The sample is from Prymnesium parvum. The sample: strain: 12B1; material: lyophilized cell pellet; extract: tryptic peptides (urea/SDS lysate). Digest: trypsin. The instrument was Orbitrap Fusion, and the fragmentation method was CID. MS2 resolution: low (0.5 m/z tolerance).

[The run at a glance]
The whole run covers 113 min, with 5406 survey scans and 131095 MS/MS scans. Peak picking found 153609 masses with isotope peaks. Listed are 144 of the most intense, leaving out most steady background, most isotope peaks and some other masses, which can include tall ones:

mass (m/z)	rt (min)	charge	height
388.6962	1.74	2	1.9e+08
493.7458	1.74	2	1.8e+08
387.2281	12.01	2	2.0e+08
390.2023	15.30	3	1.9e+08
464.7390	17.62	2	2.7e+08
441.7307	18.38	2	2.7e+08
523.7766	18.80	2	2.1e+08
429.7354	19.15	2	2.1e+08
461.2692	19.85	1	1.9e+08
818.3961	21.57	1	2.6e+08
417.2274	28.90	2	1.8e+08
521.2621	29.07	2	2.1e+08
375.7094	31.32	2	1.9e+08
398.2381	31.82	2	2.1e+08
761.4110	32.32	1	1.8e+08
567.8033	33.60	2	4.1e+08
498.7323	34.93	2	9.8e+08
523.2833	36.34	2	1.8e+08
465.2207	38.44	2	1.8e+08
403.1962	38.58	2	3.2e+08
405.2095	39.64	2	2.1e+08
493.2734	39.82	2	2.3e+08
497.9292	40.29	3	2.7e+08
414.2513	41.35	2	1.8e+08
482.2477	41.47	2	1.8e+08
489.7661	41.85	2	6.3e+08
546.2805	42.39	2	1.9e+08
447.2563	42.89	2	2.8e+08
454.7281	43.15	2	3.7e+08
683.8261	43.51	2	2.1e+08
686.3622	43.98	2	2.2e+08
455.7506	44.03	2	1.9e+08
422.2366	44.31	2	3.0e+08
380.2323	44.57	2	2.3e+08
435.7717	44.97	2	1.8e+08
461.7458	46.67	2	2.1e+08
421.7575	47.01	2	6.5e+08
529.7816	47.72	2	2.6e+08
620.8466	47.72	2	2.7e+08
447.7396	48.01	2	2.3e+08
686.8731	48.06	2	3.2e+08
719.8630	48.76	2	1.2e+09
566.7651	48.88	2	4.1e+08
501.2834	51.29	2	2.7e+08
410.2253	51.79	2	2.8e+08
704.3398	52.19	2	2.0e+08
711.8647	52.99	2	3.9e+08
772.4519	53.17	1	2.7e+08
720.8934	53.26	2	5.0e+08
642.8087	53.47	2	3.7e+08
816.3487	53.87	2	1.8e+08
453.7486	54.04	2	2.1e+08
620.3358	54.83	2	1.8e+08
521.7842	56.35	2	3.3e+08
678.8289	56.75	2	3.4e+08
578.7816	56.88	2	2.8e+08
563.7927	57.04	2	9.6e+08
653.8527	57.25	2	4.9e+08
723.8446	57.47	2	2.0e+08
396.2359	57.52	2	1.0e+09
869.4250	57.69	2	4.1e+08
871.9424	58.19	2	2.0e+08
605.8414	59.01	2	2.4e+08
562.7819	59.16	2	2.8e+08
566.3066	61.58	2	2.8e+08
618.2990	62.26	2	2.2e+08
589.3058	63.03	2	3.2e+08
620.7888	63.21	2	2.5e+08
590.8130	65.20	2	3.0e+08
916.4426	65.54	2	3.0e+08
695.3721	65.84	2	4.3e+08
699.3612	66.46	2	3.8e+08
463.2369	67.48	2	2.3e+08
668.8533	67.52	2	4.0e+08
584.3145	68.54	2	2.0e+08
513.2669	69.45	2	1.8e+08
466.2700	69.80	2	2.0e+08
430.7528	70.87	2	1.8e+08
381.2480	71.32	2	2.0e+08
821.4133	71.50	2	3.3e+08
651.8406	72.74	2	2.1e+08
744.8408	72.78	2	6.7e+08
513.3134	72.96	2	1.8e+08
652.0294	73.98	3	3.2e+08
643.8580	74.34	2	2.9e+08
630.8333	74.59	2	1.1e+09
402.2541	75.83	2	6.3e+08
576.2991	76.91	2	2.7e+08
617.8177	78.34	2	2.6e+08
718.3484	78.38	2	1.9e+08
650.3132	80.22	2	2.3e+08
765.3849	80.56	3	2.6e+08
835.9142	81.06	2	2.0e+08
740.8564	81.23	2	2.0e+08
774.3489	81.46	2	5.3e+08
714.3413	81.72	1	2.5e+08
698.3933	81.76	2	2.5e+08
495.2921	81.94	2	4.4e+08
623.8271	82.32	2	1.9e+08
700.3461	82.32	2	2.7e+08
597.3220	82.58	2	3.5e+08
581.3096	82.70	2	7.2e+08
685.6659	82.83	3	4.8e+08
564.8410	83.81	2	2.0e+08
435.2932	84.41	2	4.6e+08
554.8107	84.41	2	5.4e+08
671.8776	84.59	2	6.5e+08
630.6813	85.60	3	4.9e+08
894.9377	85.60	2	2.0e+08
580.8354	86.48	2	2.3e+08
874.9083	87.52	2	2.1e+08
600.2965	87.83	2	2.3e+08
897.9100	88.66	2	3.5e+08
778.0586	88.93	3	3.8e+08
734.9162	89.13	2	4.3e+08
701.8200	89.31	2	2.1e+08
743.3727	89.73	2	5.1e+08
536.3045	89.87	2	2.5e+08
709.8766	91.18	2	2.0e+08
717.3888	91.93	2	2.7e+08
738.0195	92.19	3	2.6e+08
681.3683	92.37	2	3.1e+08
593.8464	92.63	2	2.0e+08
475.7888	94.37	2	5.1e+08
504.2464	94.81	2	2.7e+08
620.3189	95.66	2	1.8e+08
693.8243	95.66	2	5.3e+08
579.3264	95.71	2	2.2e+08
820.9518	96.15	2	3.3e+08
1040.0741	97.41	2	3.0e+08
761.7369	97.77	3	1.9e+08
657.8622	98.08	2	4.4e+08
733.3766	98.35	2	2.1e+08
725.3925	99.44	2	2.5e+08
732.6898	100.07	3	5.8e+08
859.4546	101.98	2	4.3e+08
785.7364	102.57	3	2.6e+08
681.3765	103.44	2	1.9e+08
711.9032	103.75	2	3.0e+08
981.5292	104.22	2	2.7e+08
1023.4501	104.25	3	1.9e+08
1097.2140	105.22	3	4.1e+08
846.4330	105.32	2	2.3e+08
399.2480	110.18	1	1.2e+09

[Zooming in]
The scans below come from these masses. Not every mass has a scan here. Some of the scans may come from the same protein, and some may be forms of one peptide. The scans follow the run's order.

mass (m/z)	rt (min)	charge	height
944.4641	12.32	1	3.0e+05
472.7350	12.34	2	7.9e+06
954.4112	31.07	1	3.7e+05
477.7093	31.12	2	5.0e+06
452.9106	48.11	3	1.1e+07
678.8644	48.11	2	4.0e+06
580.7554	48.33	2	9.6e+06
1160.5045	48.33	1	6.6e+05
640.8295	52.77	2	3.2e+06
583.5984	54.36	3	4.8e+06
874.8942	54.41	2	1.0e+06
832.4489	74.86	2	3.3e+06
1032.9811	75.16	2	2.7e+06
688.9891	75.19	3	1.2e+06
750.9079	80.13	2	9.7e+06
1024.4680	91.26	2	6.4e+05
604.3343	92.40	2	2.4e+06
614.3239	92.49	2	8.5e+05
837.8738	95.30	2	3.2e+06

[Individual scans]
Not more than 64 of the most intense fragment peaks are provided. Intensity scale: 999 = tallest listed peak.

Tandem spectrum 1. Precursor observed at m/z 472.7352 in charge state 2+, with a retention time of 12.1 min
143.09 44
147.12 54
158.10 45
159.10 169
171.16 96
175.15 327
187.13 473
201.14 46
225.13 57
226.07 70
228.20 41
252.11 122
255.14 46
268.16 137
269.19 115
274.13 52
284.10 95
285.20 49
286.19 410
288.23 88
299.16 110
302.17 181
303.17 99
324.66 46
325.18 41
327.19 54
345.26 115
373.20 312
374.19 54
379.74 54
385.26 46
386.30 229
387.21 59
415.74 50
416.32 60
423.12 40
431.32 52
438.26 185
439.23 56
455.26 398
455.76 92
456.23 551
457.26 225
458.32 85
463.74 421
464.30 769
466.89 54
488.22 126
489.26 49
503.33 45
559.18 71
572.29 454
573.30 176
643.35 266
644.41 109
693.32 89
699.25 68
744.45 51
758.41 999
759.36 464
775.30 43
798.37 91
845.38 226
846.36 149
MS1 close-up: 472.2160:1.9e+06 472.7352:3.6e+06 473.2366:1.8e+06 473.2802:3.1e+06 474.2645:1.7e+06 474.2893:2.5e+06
First choice: VSDADAPAAK
Chance of being right: 0.99
Annotated peaks:
* 758.41 = y(8)
* 187.13 = b(2)
* 759.36 = y(8) 13C
* 572.29 = y(6)
* 463.74 = p-18^2
* 373.20 = b(4)
* 643.35 = y(7)
* 386.30 = y(4)
* 845.38 = y(9)
* 457.26 = y(5)
* 302.17 = b(3)
* 573.30 = y(6) 13C
* 159.10 = a(2)
* 846.36 = y(9) 13C
* 488.22 = b(5)
* 345.26 = a(4)
* 644.41 = y(7) 13C
* 284.10 = b(3)-18
* 798.37 = b(9)
* 458.32 = y(5) 13C
* 559.18 = b(6)
* 387.21 = y(4) 13C
* 379.74 = y(8)^2
* 374.19 = b(4) 13C
* 147.12 = y(1)
* 274.13 = a(3)
* 489.26 = b(5) 13C
* 201.14 = y(2)-17

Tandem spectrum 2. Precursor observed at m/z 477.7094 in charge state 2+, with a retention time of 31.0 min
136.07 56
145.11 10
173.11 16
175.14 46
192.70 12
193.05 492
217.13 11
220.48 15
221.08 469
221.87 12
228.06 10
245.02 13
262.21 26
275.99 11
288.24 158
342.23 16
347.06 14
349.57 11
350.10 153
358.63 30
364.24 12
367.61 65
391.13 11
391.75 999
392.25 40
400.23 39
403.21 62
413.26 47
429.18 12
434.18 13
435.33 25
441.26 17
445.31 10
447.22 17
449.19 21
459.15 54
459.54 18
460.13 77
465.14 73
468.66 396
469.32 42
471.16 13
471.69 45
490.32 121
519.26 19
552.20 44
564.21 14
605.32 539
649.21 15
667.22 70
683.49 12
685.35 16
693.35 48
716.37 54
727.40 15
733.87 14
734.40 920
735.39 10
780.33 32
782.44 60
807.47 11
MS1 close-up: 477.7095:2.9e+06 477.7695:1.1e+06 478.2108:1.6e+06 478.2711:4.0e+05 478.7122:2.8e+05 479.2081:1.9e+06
First choice: GYEDSDLR
Chance of being right: 0.99
Annotated peaks:
* 734.40 = y(6)
* 605.32 = y(5)
* 193.05 = a(2)
* 221.08 = b(2)
* 468.66 = p-18^2
* 288.24 = y(2)
* 350.10 = b(3)
* 490.32 = y(4)
* 465.14 = b(4)
* 667.22 = b(6)
* 367.61 = y(6)^2
* 403.21 = y(3)
* 136.07 = imm Y
* 716.37 = y(6)-18
* 175.14 = y(1)
* 552.20 = b(5)
* 780.33 = b(7)
* 449.19 = y(7)^2
* 735.39 = y(6) 13C

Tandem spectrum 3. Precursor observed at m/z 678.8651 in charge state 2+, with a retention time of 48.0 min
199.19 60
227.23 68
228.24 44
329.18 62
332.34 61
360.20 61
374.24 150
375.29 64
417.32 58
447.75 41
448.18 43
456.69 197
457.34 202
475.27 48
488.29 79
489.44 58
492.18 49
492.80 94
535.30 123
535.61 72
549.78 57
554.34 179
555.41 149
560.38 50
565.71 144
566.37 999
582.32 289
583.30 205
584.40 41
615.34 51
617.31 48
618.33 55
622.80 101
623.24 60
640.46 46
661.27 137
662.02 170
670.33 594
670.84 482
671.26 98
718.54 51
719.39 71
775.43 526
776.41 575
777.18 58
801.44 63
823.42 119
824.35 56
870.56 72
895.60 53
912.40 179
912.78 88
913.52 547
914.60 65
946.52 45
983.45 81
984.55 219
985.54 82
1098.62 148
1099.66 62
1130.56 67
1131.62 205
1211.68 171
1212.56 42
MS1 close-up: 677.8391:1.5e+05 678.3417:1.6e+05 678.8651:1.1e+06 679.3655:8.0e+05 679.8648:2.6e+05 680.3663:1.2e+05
First choice: LIFAHGTENNLK
Chance of being right: 0.99
Annotated peaks:
* 670.33 = p-18^2
* 775.43 = y(7)
* 670.84 = p-17^2
* 582.32 = b(5)
* 456.69 = y(8)^2
* 554.34 = a(5)
* 912.40 = y(8)
* 374.24 = y(3) or b(3)
* 565.71 = y(10)^2
* 622.80 = y(11)^2
* 983.45 = y(9) or b(9)
* 488.29 = y(4)
* 227.23 = b(2)
* 1130.56 = y(10)
* 199.19 = a(2)
* 417.32 = a(4)
* 617.31 = y(5)

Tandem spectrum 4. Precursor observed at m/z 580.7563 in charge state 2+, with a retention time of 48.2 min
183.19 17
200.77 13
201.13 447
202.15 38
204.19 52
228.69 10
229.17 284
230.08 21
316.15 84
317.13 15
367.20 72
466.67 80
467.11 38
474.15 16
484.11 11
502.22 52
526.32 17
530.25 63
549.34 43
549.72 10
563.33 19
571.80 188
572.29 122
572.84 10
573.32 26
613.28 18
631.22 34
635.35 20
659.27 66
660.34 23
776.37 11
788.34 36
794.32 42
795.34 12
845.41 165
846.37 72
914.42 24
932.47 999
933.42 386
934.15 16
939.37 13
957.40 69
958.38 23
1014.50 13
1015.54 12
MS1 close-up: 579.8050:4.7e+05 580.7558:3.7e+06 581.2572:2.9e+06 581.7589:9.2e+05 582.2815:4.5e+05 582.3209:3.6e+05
First choice: DISGEEYYGK
Chance of being right: 0.99
Annotated peaks:
* 932.47 = y(8)
* 201.13 = a(2)
* 933.42 = y(8) 13C
* 229.17 = b(2)
* 571.80 = p-18^2
* 845.41 = y(7)
* 316.15 = b(3)
* 466.67 = y(8)^2
* 367.20 = y(3)
* 846.37 = y(7) 13C
* 957.40 = b(8)
* 659.27 = y(5)
* 530.25 = y(4)
* 502.22 = b(5)
* 204.19 = y(2)
* 794.32 = b(7)
* 788.34 = y(6)
* 631.22 = b(6)
* 914.42 = y(8)-18
* 958.38 = b(8) 13C
* 660.34 = y(5) 13C
* 613.28 = b(6)-18
* 939.37 = b(8)-18
* 795.34 = b(7) 13C

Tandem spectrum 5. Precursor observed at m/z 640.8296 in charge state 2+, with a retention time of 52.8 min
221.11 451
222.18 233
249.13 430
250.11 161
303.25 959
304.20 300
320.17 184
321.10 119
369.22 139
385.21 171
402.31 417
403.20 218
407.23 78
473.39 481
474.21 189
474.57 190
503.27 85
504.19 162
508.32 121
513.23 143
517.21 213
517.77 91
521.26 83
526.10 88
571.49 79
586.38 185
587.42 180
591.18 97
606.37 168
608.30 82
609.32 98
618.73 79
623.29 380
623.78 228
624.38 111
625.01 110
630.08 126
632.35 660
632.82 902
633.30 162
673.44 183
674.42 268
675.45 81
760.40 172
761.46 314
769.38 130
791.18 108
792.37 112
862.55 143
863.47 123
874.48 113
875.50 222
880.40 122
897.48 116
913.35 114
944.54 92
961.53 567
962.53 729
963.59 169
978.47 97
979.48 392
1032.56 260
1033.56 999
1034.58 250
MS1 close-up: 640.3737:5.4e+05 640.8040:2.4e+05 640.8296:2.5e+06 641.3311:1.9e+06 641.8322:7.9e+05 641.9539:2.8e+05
First choice: TFASNSSLAVGAR
Chance of being right: 0.99
Annotated peaks:
* 303.25 = y(3)
* 961.53 = y(10)
* 473.39 = y(5)
* 221.11 = a(2)
* 249.13 = b(2)
* 402.31 = y(4)
* 1032.56 = y(11)
* 474.21 = y(5) 13C
* 586.38 = y(6)
* 320.17 = b(3)
* 673.44 = y(7)
* 760.40 = y(8)
* 385.21 = y(4)-17
* 504.19 = b(5)-17
* 874.48 = y(9)
* 978.47 = b(10)
* 591.18 = b(6)-17
* 944.54 = y(10)-17
* 503.27 = b(5)-18
* 521.26 = b(5)
* 608.30 = b(6)
* 407.23 = b(4)

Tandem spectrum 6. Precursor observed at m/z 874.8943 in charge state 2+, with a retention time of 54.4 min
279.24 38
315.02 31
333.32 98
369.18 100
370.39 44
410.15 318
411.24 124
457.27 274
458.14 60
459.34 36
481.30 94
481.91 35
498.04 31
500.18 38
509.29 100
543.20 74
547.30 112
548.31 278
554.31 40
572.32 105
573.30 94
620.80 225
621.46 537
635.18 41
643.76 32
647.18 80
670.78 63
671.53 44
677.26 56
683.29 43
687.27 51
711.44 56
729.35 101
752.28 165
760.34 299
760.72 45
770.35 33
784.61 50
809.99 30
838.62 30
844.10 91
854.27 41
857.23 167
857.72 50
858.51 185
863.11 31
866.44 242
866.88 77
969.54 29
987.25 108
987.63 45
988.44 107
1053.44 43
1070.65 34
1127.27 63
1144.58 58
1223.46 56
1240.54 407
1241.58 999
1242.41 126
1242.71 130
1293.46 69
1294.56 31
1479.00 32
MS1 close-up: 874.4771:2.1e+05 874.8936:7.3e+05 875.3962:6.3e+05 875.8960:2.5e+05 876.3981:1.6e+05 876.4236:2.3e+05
First choice: MDYVPGVDGKDDGQPR
Chance of being right: 0.90
Annotated peaks:
* 1240.54 = y(12)
* 410.15 = b(3)
* 457.27 = y(4)
* 620.80 = y(12)^2
* 752.28 = y(14)^2
* 411.24 = b(3) 13C
* 572.32 = y(5)
* 509.29 = b(4)
* 481.30 = a(4)
* 458.14 = y(4) 13C
* 687.27 = y(6)
* 554.31 = y(5)-18
* 969.54 = y(9)-18

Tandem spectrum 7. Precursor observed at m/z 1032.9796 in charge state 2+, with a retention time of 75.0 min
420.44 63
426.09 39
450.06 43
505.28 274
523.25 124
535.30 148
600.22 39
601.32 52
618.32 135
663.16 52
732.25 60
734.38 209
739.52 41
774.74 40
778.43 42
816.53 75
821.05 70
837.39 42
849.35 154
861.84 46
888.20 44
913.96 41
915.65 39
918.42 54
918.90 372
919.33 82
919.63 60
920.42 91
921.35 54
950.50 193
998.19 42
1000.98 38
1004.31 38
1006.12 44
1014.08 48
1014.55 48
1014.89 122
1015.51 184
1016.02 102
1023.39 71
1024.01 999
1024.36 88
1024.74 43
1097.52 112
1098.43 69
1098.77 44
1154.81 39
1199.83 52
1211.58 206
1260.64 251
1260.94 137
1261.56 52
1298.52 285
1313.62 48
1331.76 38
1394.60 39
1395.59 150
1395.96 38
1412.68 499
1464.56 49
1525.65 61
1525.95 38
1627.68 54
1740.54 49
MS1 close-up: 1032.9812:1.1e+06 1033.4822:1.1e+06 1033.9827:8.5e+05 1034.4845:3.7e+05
First choice: QPVNTINSNFTDAQDC[+57.0215]IK
Chance of being right: 0.99
Annotated peaks:
* 1024.01 = p-18^2
* 1412.68 = y(12)
* 1298.52 = y(11)
* 734.38 = y(6)
* 1211.58 = y(10)
* 950.50 = y(8)
* 849.35 = y(7)
* 1395.59 = y(12)-17
* 535.30 = y(4)
* 523.25 = b(5)-17
* 1097.52 = y(9)
* 920.42 = y(16)^2
* 1098.43 = y(9) 13C
* 1525.65 = y(13)
* 1627.68 = b(15)-18
* 1313.62 = b(12)-18
* 837.39 = b(8)-17
* 739.52 = a(7)
* 1394.60 = y(12)-18
* 1331.76 = b(12)

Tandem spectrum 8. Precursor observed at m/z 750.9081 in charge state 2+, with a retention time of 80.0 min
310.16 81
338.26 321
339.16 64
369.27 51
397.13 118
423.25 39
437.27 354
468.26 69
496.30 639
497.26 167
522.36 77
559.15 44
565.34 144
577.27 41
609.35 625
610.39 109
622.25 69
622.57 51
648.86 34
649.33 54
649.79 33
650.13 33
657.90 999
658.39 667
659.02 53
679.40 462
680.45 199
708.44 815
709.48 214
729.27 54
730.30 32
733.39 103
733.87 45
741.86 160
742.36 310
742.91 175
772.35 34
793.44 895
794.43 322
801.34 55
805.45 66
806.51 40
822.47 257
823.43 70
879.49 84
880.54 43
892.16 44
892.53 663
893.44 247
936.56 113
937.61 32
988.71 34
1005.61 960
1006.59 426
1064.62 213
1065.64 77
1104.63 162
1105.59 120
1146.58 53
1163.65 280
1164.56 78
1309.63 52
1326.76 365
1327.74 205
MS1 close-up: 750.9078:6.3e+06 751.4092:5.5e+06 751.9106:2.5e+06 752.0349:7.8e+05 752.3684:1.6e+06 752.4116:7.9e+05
First choice: GEPLVLVNGGQVYR
Chance of being right: 0.99
Annotated peaks:
* 657.90 = y(12)^2
* 1005.61 = y(9)
* 793.44 = y(7)
* 708.44 = b(7)
* 892.53 = y(8)
* 496.30 = b(5)
* 609.35 = b(6)
* 679.40 = y(6)
* 1006.59 = y(9) 13C
* 1326.76 = b(13)
* 437.27 = y(3)
* 794.43 = y(7) 13C
* 338.26 = y(2)
* 742.36 = p-18^2
* 1163.65 = b(12)
* 822.47 = b(8)
* 893.44 = y(8) 13C
* 709.48 = b(7) 13C
* 1064.62 = b(11)
* 1327.74 = b(13) 13C
* 680.45 = y(6) 13C
* 497.26 = b(5) 13C
* 1104.63 = y(10)
* 565.34 = y(4)
* 1105.59 = y(10) 13C
* 397.13 = b(4) or y(7)^2
* 936.56 = b(10)
* 610.39 = b(6) 13C
* 879.49 = b(9)
* 1164.56 = b(12) 13C
* 1065.64 = b(11) 13C
* 823.43 = b(8) 13C
* 622.25 = y(5)
* 468.26 = a(5)
* 805.45 = b(8)-17
* 1146.58 = b(12)-17
* 1309.63 = b(13)-17
* 369.27 = a(4)
* 880.54 = b(9) 13C
* 806.51 = b(8)-17 13C
* 937.61 = b(10) 13C

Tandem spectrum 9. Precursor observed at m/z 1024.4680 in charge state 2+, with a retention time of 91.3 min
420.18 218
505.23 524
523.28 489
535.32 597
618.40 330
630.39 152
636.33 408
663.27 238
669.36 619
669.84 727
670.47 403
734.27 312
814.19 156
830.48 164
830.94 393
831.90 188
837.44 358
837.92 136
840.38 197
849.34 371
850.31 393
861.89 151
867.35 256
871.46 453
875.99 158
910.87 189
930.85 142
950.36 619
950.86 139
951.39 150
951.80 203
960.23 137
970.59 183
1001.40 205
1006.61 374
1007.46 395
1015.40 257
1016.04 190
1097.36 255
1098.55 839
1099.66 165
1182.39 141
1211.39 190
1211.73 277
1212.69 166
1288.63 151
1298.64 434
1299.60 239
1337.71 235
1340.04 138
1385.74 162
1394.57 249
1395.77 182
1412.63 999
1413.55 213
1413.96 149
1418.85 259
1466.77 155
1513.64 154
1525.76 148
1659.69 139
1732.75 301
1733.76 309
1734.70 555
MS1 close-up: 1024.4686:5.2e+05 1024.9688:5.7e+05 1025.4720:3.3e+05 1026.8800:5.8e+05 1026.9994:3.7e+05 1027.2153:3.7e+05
Against scan 7, this peptide measures about 17.02 Da lighter. The peaks in common include that scan's y(4), y(6), y(7), y(8), y(11), y(12) and y(13).
First choice: [-17.0265]-QPVNTINSNFTDAQDC[+57.0215]IK
Chance of being right: 0.99
Annotated peaks:
* 1412.63 = y(12)
* 1098.55 = b(10)
* 950.36 = y(8)
* 535.32 = y(4)
* 505.23 = b(5)-18
* 523.28 = b(5)
* 1298.64 = y(11)
* 636.33 = b(6)
* 849.34 = y(7)
* 837.44 = b(8)
* 618.40 = b(6)-18
* 734.27 = y(6)
* 1015.40 = p-18^2
* 1394.57 = y(12)-18
* 1299.60 = y(11) 13C
* 663.27 = y(5)
* 420.18 = y(3)
* 1413.55 = y(12) 13C
* 1395.77 = y(12)-18 13C
* 1099.66 = b(10) 13C
* 1385.74 = b(13)
* 814.19 = y(14)^2
* 1513.64 = b(14)
* 861.89 = y(15)-18^2
* 1525.76 = y(13)

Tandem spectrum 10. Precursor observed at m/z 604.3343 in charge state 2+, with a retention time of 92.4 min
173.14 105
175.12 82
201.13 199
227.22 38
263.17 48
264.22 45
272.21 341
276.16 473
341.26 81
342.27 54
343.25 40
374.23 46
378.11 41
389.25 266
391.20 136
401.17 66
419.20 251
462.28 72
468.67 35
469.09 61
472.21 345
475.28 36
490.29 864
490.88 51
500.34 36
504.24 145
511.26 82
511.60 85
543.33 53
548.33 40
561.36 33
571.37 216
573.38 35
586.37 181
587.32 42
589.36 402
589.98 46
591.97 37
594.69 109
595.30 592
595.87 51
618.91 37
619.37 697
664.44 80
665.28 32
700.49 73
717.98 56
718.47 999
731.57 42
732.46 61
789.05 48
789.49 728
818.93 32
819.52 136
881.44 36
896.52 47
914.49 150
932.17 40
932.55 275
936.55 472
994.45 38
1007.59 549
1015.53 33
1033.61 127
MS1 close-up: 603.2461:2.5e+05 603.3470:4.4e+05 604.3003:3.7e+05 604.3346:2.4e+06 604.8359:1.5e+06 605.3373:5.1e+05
First choice: SLAFAVETLTR
Chance of being right: 0.99
Annotated peaks:
* 718.47 = y(6)
* 490.29 = y(4) or b(5)
* 789.49 = y(7)
* 619.37 = y(5)
* 595.30 = p-18^2
* 1007.59 = y(9)
* 276.16 = y(2)
* 936.55 = y(8)
* 589.36 = b(6)
* 272.21 = b(3)
* 932.55 = b(9)
* 389.25 = y(3)
* 419.20 = b(4)
* 571.37 = b(6)-18
* 201.13 = b(2)
* 914.49 = b(9)-18
* 504.24 = y(9)^2
* 391.20 = a(4)
* 819.52 = b(8)
* 1033.61 = b(10)
* 173.14 = a(2)
* 175.12 = y(1)
* 462.28 = a(5)
* 401.17 = b(4)-18
* 1015.53 = b(10)-18

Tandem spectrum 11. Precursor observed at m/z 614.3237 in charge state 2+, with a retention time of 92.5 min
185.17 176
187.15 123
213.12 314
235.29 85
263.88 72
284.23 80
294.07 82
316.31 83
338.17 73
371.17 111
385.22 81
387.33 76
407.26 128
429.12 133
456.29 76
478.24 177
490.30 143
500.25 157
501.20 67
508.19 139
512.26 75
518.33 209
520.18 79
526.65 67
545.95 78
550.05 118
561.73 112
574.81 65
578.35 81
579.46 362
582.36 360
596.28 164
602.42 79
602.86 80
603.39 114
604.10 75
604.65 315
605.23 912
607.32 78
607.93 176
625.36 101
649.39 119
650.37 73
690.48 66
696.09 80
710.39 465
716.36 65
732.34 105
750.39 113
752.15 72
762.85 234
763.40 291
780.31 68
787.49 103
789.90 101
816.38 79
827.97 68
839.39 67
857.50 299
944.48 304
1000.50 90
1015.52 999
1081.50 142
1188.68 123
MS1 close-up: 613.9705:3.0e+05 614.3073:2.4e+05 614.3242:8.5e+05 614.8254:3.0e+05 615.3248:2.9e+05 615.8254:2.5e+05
First choice: VLASFMTALM[+15.9949]K
Chance of being right: 0.99
Annotated peaks:
* 1015.52 = y(9)
* 605.23 = p-18^2
* 710.39 = y(6)
* 579.46 = y(5)
* 213.12 = b(2)
* 944.48 = y(8)
* 857.50 = y(7)
* 518.33 = b(5)
* 478.24 = y(4)
* 185.17 = a(2)
* 500.25 = b(5)-18
* 490.30 = a(5)
* 1081.50 = b(10)
* 508.19 = y(9)^2
* 407.26 = y(3)
* 649.39 = b(6)
* 750.39 = b(7)
* 371.17 = b(4)
* 732.34 = b(7)-18
* 294.07 = y(2)
* 284.23 = b(3)
* 501.20 = b(5)-18 13C
* 839.39 = y(7)-18

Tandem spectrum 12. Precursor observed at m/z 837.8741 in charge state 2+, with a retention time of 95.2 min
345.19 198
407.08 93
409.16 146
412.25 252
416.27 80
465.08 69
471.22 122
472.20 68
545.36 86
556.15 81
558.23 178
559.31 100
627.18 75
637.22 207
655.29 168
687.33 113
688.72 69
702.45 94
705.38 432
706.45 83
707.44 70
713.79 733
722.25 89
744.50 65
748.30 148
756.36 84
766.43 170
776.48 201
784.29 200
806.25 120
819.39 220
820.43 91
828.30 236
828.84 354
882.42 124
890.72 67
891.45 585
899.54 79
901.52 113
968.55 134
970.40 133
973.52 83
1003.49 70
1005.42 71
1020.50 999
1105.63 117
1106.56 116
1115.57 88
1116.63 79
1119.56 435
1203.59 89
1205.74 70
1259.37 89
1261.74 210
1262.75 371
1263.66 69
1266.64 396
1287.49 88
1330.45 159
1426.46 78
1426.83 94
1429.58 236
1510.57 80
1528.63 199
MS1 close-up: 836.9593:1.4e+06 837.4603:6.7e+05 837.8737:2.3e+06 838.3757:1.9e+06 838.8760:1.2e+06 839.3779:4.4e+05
First choice: TFC[+57.0215]FVEDAC[+57.0215]EAVVK
Chance of being right: 0.99
Annotated peaks:
* 1020.50 = y(9)
* 713.79 = y(12)^2
* 891.45 = y(8)
* 1119.56 = y(10)
* 705.38 = y(6)
* 1266.64 = y(11)
* 828.84 = p-18^2
* 1429.58 = b(12)
* 637.22 = b(5)-18
* 776.48 = y(7)
* 784.29 = b(6)
* 1528.63 = b(13)
* 345.19 = y(3)
* 766.43 = b(6)-18
* 655.29 = b(5)
* 1330.45 = b(11)
* 409.16 = b(3)
* 970.40 = b(8)
* 687.33 = y(6)-18
* 1259.37 = b(10)
* 545.36 = y(5)
* 756.36 = a(6)
* 706.45 = y(6) 13C
* 556.15 = b(4)
* 416.27 = y(4)
* 1510.57 = b(13)-18
* 899.54 = b(7)
* 627.18 = a(5)
* 1003.49 = y(9)-17

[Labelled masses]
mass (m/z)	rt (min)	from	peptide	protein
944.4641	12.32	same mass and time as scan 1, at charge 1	VSDADAPAAK	NAD-dependent epimerase/dehydratase domain-containing protein (A0AB34J9V3)
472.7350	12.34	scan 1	VSDADAPAAK	NAD-dependent epimerase/dehydratase domain-containing protein (A0AB34J9V3)
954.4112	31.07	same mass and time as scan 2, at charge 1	GYEDSDLR	NAD-dependent epimerase/dehydratase domain-containing protein (A0AB34J9V3)
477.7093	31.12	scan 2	GYEDSDLR	NAD-dependent epimerase/dehydratase domain-containing protein (A0AB34J9V3)
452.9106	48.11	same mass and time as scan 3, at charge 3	LIFAHGTENNLK	NAD-dependent epimerase/dehydratase domain-containing protein (A0AB34J9V3)
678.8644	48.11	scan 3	LIFAHGTENNLK	NAD-dependent epimerase/dehydratase domain-containing protein (A0AB34J9V3)
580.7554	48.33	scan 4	DISGEEYYGK	NAD-dependent epimerase/dehydratase domain-containing protein (A0AB34J9V3)
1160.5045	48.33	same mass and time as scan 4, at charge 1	DISGEEYYGK	NAD-dependent epimerase/dehydratase domain-containing protein (A0AB34J9V3)
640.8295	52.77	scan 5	TFASNSSLAVGAR	Uncharacterized protein (A0AB34K691)
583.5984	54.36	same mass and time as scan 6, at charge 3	MDYVPGVDGKDDGQPR	NAD-dependent epimerase/dehydratase domain-containing protein (A0AB34J9V3)
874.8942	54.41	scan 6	MDYVPGVDGKDDGQPR	NAD-dependent epimerase/dehydratase domain-containing protein (A0AB34J9V3)
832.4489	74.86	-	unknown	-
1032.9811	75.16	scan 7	QPVNTINSNFTDAQDC[+57.0215]IK	NAD-dependent epimerase/dehydratase domain-containing protein (A0AB34J9V3)
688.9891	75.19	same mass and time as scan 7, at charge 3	QPVNTINSNFTDAQDC[+57.0215]IK	NAD-dependent epimerase/dehydratase domain-containing protein (A0AB34J9V3)
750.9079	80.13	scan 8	GEPLVLVNGGQVYR	NAD-dependent epimerase/dehydratase domain-containing protein (A0AB34J9V3)
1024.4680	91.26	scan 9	[-17.0265]-QPVNTINSNFTDAQDC[+57.0215]IK	NAD-dependent epimerase/dehydratase domain-containing protein (A0AB34J9V3)
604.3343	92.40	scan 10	SLAFAVETLTR	YncI copper-binding domain-containing protein (A0AB34J3F4)
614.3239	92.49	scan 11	VLASFMTALM[+15.9949]K	NAD-dependent epimerase/dehydratase domain-containing protein (A0AB34J9V3)
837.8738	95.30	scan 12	TFC[+57.0215]FVEDAC[+57.0215]EAVVK	NAD-dependent epimerase/dehydratase domain-containing protein (A0AB34J9V3)

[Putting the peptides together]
- Scans 1, 2, 3, 4, 6, 7, 8, 9, 11 and 12: 9 peptides of NAD-dependent epimerase/dehydratase domain-containing protein (AB1Y20_002882, A0AB34J9V3). These scans cover residues 96-113, 179-190, 204-258, 306-323 and 367-376 of its 379 residues.